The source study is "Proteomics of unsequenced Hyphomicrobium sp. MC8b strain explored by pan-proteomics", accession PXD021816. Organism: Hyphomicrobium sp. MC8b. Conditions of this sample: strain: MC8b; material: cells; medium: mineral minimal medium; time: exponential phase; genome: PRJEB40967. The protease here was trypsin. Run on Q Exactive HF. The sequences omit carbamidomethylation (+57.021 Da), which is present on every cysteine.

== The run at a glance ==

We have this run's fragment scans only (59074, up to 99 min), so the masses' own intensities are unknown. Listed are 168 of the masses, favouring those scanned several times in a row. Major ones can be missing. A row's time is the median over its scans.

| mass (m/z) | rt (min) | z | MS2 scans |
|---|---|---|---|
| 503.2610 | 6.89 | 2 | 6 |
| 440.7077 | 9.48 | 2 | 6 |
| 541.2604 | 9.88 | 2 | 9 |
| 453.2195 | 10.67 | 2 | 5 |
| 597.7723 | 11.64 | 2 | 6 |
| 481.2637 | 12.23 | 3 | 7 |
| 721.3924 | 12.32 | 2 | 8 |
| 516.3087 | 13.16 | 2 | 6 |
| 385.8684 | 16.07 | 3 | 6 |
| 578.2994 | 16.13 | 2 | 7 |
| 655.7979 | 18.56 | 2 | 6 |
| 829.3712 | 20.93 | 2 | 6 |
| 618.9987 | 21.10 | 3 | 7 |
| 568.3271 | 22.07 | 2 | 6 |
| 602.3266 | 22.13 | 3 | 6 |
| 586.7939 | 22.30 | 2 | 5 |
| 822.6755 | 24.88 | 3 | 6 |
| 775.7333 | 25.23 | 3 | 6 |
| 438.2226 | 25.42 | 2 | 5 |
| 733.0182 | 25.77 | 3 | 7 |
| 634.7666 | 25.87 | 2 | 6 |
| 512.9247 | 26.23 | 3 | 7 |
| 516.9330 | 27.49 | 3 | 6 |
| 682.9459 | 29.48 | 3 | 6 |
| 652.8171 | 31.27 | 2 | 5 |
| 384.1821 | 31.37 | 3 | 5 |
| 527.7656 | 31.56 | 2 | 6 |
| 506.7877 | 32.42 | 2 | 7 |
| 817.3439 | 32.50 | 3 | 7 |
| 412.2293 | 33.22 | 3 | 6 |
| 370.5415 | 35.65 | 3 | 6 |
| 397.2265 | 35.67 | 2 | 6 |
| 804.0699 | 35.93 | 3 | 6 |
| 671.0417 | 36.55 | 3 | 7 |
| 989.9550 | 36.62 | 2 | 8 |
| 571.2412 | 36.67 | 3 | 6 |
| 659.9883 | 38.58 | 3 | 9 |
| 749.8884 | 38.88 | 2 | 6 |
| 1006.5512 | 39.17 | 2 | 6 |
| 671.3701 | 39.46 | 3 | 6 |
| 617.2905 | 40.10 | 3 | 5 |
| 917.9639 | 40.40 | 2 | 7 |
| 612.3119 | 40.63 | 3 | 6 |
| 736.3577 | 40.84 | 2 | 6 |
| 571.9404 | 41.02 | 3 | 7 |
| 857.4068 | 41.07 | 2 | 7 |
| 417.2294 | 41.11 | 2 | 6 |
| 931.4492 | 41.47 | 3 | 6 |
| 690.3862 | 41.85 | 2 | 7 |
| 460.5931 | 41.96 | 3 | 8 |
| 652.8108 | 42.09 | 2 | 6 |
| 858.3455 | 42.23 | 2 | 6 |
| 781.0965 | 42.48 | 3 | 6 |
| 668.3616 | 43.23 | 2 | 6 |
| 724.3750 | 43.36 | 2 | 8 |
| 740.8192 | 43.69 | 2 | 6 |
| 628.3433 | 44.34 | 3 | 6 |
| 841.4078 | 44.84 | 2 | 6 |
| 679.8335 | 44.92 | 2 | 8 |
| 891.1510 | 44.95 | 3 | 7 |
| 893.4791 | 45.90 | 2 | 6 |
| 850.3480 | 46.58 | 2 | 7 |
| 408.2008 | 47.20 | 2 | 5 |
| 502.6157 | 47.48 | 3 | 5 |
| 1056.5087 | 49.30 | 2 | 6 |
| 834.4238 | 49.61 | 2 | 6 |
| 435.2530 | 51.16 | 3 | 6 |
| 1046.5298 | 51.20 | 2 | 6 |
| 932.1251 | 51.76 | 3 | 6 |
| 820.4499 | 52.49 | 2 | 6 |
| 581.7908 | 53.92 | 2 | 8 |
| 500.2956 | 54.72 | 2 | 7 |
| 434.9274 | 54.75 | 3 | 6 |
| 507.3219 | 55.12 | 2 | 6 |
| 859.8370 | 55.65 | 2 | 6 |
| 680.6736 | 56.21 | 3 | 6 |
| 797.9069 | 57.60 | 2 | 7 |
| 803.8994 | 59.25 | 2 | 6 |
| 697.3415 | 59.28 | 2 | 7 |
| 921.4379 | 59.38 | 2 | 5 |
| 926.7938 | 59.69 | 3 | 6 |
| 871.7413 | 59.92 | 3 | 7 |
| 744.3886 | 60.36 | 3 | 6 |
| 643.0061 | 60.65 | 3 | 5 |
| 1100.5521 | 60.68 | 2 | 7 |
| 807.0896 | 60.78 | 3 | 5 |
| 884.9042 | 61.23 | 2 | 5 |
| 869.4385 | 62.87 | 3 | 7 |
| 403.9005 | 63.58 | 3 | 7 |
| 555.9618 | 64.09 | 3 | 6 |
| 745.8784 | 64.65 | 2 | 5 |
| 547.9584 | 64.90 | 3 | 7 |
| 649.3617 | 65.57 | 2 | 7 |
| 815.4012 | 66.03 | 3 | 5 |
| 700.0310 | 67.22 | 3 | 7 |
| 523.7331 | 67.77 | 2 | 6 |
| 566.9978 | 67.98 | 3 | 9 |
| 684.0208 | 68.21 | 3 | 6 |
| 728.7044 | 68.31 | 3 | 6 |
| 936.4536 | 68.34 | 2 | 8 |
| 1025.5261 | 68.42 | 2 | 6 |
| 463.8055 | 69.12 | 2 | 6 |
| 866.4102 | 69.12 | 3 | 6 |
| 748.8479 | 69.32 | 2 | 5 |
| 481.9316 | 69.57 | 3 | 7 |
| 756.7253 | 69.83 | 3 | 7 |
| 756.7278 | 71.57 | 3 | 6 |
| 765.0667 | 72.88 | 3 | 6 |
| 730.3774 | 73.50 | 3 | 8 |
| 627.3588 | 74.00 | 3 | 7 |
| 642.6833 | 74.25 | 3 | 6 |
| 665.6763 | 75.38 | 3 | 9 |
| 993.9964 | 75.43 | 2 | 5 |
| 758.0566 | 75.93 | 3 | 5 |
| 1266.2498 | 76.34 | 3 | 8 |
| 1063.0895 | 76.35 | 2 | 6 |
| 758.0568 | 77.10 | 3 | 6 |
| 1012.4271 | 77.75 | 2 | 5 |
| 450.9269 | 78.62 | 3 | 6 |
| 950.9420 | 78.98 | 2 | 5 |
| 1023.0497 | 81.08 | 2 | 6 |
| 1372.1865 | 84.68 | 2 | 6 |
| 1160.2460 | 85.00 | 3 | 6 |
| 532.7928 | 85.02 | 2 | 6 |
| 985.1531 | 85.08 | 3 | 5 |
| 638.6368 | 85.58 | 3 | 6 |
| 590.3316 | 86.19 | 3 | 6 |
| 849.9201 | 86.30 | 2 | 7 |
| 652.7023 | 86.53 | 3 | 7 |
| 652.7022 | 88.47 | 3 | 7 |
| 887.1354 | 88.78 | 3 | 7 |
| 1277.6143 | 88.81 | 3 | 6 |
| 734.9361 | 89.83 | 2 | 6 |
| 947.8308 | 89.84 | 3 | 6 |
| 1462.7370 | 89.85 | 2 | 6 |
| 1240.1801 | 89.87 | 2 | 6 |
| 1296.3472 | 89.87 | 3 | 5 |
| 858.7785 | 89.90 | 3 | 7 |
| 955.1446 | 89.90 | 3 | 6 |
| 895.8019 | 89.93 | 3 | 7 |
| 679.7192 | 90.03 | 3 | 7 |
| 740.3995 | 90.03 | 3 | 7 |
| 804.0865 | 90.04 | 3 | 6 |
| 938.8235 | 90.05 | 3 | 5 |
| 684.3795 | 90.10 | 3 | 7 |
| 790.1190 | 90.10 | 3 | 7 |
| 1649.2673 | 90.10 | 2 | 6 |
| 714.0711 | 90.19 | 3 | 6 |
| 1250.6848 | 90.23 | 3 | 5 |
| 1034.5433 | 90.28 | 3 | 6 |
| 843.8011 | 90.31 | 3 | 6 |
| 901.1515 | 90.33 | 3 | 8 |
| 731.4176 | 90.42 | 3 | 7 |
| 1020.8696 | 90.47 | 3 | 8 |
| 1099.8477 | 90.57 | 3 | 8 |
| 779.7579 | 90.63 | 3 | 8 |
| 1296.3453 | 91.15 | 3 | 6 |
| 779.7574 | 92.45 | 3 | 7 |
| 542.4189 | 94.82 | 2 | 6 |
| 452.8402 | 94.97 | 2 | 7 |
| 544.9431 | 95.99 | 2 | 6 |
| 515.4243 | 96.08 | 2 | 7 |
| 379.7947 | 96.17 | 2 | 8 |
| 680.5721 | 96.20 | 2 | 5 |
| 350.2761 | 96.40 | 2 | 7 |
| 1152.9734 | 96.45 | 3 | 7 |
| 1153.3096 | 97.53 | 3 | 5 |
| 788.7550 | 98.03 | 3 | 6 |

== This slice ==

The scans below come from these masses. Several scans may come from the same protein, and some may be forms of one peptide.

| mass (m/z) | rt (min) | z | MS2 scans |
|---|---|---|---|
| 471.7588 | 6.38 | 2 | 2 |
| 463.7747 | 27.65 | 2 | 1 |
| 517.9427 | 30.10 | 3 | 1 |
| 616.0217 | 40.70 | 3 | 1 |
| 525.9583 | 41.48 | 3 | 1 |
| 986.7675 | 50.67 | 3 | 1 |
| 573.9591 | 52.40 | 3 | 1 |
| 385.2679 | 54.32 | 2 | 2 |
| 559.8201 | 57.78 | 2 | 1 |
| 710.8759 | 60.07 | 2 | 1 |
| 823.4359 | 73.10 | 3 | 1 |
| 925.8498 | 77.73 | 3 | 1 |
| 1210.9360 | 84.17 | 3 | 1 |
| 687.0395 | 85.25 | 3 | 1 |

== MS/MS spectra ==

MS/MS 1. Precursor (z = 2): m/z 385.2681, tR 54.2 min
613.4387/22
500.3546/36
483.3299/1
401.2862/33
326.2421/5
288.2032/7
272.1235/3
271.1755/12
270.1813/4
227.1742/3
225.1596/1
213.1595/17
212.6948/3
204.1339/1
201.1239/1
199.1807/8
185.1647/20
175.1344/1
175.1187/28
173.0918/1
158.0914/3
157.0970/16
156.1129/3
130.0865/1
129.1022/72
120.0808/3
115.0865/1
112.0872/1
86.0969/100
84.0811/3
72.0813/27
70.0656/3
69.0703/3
Peaks accounted for:
ion	m/z
V immonium	72.0813
L/I immonium	86.0969
R-NH3 immonium	112.0872
a2	129.1022
b2	157.0970
y1-NH3	158.0914
y1	175.1187
int VL-CO	185.1647
int LI-CO	199.1807
int VL	213.1595
int LI	227.1742
b3	270.1813
y2-NH3	271.1755
y2	288.2032
int LVL	326.2421
y3	401.2862
y4-NH3	483.3299
y4	500.3546
y5	613.4387
Proposed peptides:
1. GVLVLIR (confidence 0.95)

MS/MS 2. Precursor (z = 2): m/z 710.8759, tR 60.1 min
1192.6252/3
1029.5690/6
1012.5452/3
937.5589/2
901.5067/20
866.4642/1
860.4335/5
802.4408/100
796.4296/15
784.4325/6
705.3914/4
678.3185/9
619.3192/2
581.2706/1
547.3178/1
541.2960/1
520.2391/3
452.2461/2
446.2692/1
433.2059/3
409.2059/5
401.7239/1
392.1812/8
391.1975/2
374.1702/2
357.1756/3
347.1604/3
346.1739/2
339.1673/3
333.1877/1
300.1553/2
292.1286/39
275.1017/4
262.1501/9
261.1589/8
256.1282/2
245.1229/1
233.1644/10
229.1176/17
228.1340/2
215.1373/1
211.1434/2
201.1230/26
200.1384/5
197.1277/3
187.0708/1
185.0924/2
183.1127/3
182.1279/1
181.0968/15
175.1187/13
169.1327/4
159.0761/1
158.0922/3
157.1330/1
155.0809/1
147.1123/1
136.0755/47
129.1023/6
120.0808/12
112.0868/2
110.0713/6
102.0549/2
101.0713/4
Peaks accounted for:
ion	m/z
Q immonium	101.0713
a1	102.0549
R-NH3 immonium	112.0868
Y immonium	136.0755
y1-NH3	158.0922
int SA	159.0761
int VP-CO	169.1327
y1	175.1187
int PS	185.0924
int VP	197.1277
int QV-CO	200.1384
a2	201.1230
int TL	215.1373
int QV	228.1340
b2	229.1176
y2-NH3	245.1229
int PSA	256.1282
y2	262.1501
int YQ	292.1286
y3	333.1877
int PSAT	357.1756
b3-H2O	374.1702
int VYQ	391.1975
b3	392.1812
y8^2	401.7239
y4	446.2692
b4	520.2391
int PSATLA	541.2960
y5	547.3178
y7	705.3914
y8-H2O	784.4325
y8	802.4408
y9	901.5067
y10-NH3	1012.5452
y10	1029.5690
y11	1192.6252
Proposed peptides:
1. Q[Deamidated]VYQVPSATLASR (confidence 0.98)

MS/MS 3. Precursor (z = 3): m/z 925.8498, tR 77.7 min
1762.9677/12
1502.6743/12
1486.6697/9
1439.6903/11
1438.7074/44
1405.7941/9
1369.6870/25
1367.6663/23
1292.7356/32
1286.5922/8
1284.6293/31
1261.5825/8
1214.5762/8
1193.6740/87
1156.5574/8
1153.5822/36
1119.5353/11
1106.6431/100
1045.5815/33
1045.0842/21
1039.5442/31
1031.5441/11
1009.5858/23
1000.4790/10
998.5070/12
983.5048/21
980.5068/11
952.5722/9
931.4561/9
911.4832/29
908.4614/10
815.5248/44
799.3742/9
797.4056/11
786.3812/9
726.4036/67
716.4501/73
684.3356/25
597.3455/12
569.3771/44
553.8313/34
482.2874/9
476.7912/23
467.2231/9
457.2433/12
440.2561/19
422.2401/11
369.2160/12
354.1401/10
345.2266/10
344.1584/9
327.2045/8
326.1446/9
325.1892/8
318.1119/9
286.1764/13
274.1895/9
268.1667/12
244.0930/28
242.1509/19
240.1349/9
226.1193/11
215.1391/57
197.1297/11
Peaks accounted for: none made
Proposed peptides: no confident match

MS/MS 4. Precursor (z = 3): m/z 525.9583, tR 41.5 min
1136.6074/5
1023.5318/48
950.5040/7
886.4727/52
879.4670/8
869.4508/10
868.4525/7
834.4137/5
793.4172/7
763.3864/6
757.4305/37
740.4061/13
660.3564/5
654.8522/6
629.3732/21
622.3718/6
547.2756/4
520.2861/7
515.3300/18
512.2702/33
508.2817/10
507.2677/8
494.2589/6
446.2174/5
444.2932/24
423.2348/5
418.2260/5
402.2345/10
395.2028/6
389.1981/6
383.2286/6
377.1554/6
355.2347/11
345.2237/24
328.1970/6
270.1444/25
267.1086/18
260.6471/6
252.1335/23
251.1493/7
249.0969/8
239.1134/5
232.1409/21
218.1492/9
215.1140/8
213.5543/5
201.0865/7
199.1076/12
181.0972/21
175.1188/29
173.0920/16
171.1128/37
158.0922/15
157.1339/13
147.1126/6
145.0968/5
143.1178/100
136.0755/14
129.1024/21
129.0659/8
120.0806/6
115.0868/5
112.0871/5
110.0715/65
Peaks accounted for:
ion	m/z
H immonium	110.0715
R-NH3 immonium	112.0871
a2	143.1178
int TA-CO	145.0968
y1-NH3	158.0922
b2	171.1128
int TA	173.0920
y1	175.1188
int PT-H2O	181.0972
int PT	199.1076
y2-NH3	215.1140
y2	232.1409
int HE-CO	239.1134
int HE-H2O	249.0969
int IH	251.1493
int PTA-H2O	252.1335
int HE	267.1086
int PTA	270.1444
y3-NH3	328.1970
y3	345.2237
int IPTA	383.2286
int TAIH	423.2348
y4	444.2932
y9^2	512.2702
y5	515.3300
prec-NH3^3	520.2861
y6	629.3732
y12^2	654.8522
y7-NH3	740.4061
y7	757.4305
y8-NH3	869.4508
y8	886.4727
y9	1023.5318
y10	1136.6074
Proposed peptides:
1. GIPTAIHEQNAVLGR (confidence 0.99)

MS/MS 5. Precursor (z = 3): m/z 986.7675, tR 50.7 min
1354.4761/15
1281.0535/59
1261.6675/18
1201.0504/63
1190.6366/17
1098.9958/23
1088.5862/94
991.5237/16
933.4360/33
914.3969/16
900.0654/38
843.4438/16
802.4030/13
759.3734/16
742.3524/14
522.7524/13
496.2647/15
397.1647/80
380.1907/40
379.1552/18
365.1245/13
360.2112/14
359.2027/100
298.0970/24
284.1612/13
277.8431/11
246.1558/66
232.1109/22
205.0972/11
Peaks accounted for:
ion	m/z
int GF	205.0972
a2	232.1109
int HC	298.0970
y3	359.2027
int CGF	365.1245
b3-H2O	379.1552
y6^2	380.1907
b3	397.1647
y9^2	522.7524
y6-NH3	742.3524
y6	759.3734
y14^2	802.4030
y23^3	900.0654
y8-NH3	914.3969
y19^2	1098.9958
y21^2	1201.0504
y22^2	1281.0535
b11	1354.4761
Proposed peptides:
1. CVHCGFCTATCPTYVVLGDERDSPR selected as M+1 (confidence 0.90)

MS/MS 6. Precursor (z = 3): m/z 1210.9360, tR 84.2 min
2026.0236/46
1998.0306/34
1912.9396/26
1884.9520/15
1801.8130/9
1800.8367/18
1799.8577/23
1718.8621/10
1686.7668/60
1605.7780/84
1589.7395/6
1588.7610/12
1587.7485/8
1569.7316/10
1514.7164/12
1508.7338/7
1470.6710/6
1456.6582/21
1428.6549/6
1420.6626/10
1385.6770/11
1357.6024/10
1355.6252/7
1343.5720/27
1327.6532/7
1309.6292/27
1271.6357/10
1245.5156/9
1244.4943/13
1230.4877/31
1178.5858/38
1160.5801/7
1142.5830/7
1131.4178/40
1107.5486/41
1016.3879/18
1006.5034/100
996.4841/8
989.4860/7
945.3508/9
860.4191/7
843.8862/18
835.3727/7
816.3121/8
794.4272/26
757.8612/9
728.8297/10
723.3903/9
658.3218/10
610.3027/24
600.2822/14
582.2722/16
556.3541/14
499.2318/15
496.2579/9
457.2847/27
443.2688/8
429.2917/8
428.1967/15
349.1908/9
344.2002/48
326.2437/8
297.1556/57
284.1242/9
Peaks accounted for:
ion	m/z
int PDA	284.1242
int PAQ	297.1556
int VIL	326.2437
b3	344.2002
y3	349.1908
int PAQM	428.1967
a4	429.2917
b4	457.2847
y4	496.2579
int PAQMA	499.2318
b5	556.3541
int PAQMAT	600.2822
y5	610.3027
int PDAINF	658.3218
y6	723.3903
b13^2	757.8612
y7	794.4272
b15-NH3^2	835.3727
b15^2	843.8862
y9-NH3	989.4860
y9	1006.5034
y10	1107.5486
b10	1142.5830
y11-H2O	1160.5801
y11	1178.5858
b11	1271.6357
y12	1309.6292
b12	1385.6770
y13-NH3	1420.6626
y14	1508.7338
b13	1514.7164
y29^2	1587.7485
y15-NH3	1588.7610
y15	1605.7780
b15	1686.7668
y16	1718.8621
b16	1799.8577
b17	1912.9396
a18	1998.0306
b18	2026.0236
Proposed peptides:
1. MVILVDAEDRENEGDLIIPAQMATPDAINFMAK (confidence 0.99)

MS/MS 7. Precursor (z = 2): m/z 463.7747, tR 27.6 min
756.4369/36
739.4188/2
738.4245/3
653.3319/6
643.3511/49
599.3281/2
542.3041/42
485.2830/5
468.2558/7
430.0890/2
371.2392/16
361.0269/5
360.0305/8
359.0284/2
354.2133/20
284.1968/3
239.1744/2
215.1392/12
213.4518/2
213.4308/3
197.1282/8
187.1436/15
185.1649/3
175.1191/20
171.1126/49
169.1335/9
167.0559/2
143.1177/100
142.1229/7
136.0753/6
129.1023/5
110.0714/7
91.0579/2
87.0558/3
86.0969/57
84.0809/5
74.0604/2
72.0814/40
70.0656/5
Peaks accounted for:
ion	m/z
P immonium	70.0656
V immonium	72.0814
T immonium	74.0604
L/I immonium	86.0969
N immonium	87.0558
a2	143.1177
int PV-CO	169.1335
b2	171.1126
y1	175.1191
int LT-CO	187.1436
int PV	197.1282
int LT	215.1392
b3	284.1968
y3-NH3	354.2133
y3	371.2392
y4-NH3	468.2558
y4	485.2830
y5	542.3041
y6	643.3511
y7-H2O	738.4245
y7	756.4369
Proposed peptides:
1. AVLTGNPVR (confidence 0.99)

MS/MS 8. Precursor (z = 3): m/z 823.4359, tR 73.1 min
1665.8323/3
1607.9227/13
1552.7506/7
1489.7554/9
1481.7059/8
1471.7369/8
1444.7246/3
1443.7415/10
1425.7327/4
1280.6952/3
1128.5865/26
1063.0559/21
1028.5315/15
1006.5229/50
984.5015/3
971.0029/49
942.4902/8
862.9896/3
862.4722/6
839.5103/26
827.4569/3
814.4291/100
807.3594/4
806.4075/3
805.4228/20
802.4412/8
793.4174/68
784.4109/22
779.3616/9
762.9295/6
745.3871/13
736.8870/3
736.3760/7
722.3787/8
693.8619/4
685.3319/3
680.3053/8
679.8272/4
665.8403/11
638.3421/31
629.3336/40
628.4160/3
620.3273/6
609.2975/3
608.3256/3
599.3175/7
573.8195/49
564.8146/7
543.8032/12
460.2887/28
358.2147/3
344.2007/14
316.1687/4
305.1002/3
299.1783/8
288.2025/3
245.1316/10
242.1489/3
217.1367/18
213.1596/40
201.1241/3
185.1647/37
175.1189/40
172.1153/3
Peaks accounted for:
ion	m/z
y1	175.1189
a2	185.1647
b2	213.1596
int LAG	242.1489
y2	288.2025
int MLA	316.1687
b3	344.2007
int IML	358.2147
y4	460.2887
y13^2	762.9295
y7	802.4412
y15^2	862.4722
y16^2	942.4902
y17^2	971.0029
y18^2	1006.5229
y9	1028.5315
y19^2	1063.0559
y20^2	1128.5865
y11-NH3	1280.6952
Proposed peptides:
1. VIMLAGCAQQVLRPEINDATIR (confidence 0.90)

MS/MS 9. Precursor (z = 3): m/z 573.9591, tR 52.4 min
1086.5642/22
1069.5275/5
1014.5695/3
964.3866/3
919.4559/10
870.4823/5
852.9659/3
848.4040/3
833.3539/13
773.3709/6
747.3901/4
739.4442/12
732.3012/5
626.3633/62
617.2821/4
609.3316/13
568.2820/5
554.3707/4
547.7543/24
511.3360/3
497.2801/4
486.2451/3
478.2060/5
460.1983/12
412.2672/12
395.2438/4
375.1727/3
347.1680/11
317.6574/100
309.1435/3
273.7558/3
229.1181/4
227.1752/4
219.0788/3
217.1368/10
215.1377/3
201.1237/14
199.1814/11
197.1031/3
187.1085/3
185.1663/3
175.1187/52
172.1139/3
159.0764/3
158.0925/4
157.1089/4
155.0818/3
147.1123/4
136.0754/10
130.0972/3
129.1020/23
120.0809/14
Peaks accounted for:
ion	m/z
y1-H2O	157.1089
y1-NH3	158.0925
y1	175.1187
int DL-CO	201.1237
int DL	229.1181
y5-NH3^2	309.1435
y5^2	317.6574
y3	347.1680
y6^2	375.1727
b4-NH3	395.2438
b4	412.2672
int DMRG	460.1983
y4-NH3	486.2451
b5	511.3360
y9^2	547.7543
prec-NH3^3	568.2820
b6-NH3	609.3316
y5-NH3	617.2821
b6	626.3633
y6-NH3	732.3012
b7	739.4442
b14^2	773.3709
y7-NH3	833.3539
b8	870.4823
y8-NH3	964.3866
b10-NH3	1069.5275
b10	1086.5642
Proposed peptides:
1. R[Methyl]GIAVDLMTDMRGDR (confidence 0.65)

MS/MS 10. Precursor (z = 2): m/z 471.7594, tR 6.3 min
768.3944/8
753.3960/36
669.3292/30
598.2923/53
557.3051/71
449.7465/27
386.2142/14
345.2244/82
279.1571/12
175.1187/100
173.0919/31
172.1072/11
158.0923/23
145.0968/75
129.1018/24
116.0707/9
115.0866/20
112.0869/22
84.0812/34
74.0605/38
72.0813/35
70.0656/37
Peaks accounted for:
ion	m/z
P immonium	70.0656
V immonium	72.0813
a1	74.0605
R-NH3 immonium	112.0869
a2	145.0968
y1-NH3	158.0923
b2	173.0919
y1	175.1187
y5^2	279.1571
y3	345.2244
b4	386.2142
y5	557.3051
b6	598.2923
b7	669.3292
y7-NH3	753.3960
b8	768.3944
Proposed peptides:
1. TAGRPDAVR (confidence 0.98)

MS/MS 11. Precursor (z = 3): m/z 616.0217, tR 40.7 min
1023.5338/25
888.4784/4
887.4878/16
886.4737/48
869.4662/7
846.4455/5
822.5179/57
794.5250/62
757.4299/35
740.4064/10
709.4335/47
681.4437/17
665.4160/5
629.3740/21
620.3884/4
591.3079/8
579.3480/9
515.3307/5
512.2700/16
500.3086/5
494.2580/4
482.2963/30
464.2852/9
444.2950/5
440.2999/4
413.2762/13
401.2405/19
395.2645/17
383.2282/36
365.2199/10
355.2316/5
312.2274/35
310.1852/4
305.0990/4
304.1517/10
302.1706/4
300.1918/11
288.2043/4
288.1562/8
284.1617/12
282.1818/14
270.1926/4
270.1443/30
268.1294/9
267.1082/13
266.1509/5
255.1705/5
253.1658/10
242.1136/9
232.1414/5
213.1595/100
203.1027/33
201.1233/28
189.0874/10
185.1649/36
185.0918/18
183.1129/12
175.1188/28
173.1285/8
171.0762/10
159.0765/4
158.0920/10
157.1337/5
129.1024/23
Peaks accounted for:
ion	m/z
y1-NH3	158.0920
y1	175.1188
y2	232.1414
b2-NH3	253.1658
int PTA	270.1443
b2	270.1926
b3-NH3	310.1852
int IPTA	383.2282
b4	440.2999
y4	444.2950
y9^2	512.2700
y5	515.3307
b6-H2O	620.3884
y6	629.3740
a7	681.4437
b7	709.4335
y7-NH3	740.4064
y7	757.4299
a8	794.5250
b8	822.5179
y8	886.4737
y9	1023.5338
Proposed peptides:
1. LRGIPTAIHEQNAVLGR selected as M+1 (confidence 0.99)

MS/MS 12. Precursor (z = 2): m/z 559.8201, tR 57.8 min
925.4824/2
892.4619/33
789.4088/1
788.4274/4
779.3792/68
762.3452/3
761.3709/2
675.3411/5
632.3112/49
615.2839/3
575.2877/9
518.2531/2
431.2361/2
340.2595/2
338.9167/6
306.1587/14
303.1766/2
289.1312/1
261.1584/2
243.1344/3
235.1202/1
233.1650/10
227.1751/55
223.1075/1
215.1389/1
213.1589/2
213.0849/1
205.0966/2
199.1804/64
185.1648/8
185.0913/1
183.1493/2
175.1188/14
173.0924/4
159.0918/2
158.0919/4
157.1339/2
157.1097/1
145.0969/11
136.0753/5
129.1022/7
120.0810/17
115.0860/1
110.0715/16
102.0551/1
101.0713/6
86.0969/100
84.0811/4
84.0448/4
Peaks accounted for:
ion	m/z
Q-NH3 immonium	84.0448
L/I immonium	86.0969
Q immonium	101.0713
F immonium	120.0810
y1-H2O	157.1097
y1-NH3	158.0919
y1	175.1188
a2	199.1804
int FG	205.0966
b2	227.1751
int IF-CO	233.1650
int IF	261.1584
y3	303.1766
b3	340.2595
y4	431.2361
y6	575.2877
y7-NH3	615.2839
y7	632.3112
y8-H2O	761.3709
y8-NH3	762.3452
y8	779.3792
y9	892.4619
Proposed peptides:
1. ILIFGGSQGAR (confidence 0.99)

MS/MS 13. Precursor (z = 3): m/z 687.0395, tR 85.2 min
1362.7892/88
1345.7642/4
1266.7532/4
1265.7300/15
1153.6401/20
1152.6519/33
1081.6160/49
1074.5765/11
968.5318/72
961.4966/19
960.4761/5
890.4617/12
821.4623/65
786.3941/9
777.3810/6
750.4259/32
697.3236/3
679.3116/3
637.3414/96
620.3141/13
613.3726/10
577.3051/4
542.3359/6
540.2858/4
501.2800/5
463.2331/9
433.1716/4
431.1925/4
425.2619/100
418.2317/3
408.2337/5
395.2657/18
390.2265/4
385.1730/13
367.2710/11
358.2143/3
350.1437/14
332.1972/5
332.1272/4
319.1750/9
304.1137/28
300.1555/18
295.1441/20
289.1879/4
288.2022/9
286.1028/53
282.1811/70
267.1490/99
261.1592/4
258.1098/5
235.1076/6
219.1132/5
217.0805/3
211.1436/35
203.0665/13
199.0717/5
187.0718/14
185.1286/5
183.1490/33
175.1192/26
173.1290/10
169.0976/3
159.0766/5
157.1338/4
Peaks accounted for:
ion	m/z
int LA-CO	157.1338
y1	175.1192
int PL-CO	183.1490
int LA	185.1286
int DT-H2O	199.0717
int SD	203.0665
int PL	211.1436
int DT	217.0805
int FA	219.1132
int FS	235.1076
int LF	261.1592
a2	267.1490
int PLA	282.1811
int SDT-H2O	286.1028
y2	288.2022
b2	295.1441
int SDT	304.1137
y5^2	319.1750
int ALF	332.1972
int PDH	350.1437
int PLAL	395.2657
y3-NH3	408.2337
y3	425.2619
int LPDH	463.2331
y4	540.2858
int PLALF	542.3359
int PLALFA	613.3726
y5-NH3	620.3141
y5	637.3414
b6-H2O	679.3116
b6	697.3236
y6	750.4259
y7	821.4623
b9-H2O	960.4761
y8	968.5318
y9	1081.6160
y10	1152.6519
y11	1265.7300
y12-NH3	1345.7642
y12	1362.7892
Proposed peptides:
1. FFSDTVPLALFALPDHIR (confidence 0.99)
Probable second peptide in the scan: DAILALDMIEAAK [z=2] - b2 187.0718, y3 289.1879, b3 300.1555, y4 418.2317, y7 777.3810, y8 890.4617, y9 961.4966

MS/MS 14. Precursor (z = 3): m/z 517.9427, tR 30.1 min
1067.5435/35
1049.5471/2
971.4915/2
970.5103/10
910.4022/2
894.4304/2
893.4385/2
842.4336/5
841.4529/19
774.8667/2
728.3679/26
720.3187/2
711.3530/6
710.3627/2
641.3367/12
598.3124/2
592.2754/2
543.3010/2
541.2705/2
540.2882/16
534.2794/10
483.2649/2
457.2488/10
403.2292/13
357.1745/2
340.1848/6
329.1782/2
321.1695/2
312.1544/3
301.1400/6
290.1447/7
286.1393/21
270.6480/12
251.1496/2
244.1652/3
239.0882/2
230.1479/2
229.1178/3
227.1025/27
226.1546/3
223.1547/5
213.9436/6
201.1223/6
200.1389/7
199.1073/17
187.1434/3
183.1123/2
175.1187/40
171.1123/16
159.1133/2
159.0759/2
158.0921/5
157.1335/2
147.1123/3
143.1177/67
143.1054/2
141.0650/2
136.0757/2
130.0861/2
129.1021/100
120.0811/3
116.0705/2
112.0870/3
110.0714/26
Peaks accounted for: none made
Proposed peptides: none found

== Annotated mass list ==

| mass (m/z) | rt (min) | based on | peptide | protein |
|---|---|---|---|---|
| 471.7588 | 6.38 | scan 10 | TAGRPDAVR | murG |
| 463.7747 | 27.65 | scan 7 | AVLTGNPVR | murG |
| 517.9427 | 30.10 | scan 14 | unknown | - |
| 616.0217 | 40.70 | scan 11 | LRGIPTAIHEQNAVLGR selected as M+1 | murG |
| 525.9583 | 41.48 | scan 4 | GIPTAIHEQNAVLGR | murG |
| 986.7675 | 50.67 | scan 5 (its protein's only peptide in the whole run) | CVHCGFCTATCPTYVVLGDERDSPR selected as M+1 | Glycolate oxidase iron-sulfur subunit (A0A1I7NLD2) (rests on one peptide) |
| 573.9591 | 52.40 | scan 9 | R[Methyl]GIAVDLMTDMRGDR (uncertain) | murG, if the peptide is right |
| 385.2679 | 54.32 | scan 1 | GVLVLIR | ribB |
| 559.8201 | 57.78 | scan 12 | ILIFGGSQGAR | murG |
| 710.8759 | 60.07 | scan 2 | Q[Deamidated]VYQVPSATLASR | murG |
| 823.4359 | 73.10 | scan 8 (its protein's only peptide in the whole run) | VIMLAGCAQQVLRPEINDATIR | Glycolate oxidase iron-sulfur subunit (A0A1I7NLD2) (rests on one peptide) |
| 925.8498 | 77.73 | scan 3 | unknown | - |
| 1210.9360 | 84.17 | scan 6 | MVILVDAEDRENEGDLIIPAQMATPDAINFMAK | ribB |
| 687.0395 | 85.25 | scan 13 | FFSDTVPLALFALPDHIR | murG |

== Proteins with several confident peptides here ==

- Scans 1 and 6: 2 peptides of 3,4-dihydroxy-2-butanone 4-phosphate synthase (ribB, A0A1I7NFE1, Hyphomicrobium facile). These scans cover residues 32-64 and 303-309 of its 384 residues.
- Scans 2, 4, 7, 10, 11, 12 and 13: 7 peptides of UDP-N-acetylglucosamine--N-acetylmuramyl-(pentapeptide) pyrophosphoryl-undecaprenol N-acetylglucosamine transferase (murG, A0A1I7MU14, Hyphomicrobium facile). These scans cover residues 54-66, 114-130, 160-168, 190-218 and 346-354 of its 375 residues. Scan 9 may belong here too.
- Scans 5 and 8: 2 peptides of Glycolate oxidase iron-sulfur subunit (SAMN04488557_2588, A0A1I7NLD2, Hyphomicrobium facile). These scans cover residues 25-49 and 188-209 of its 454 residues.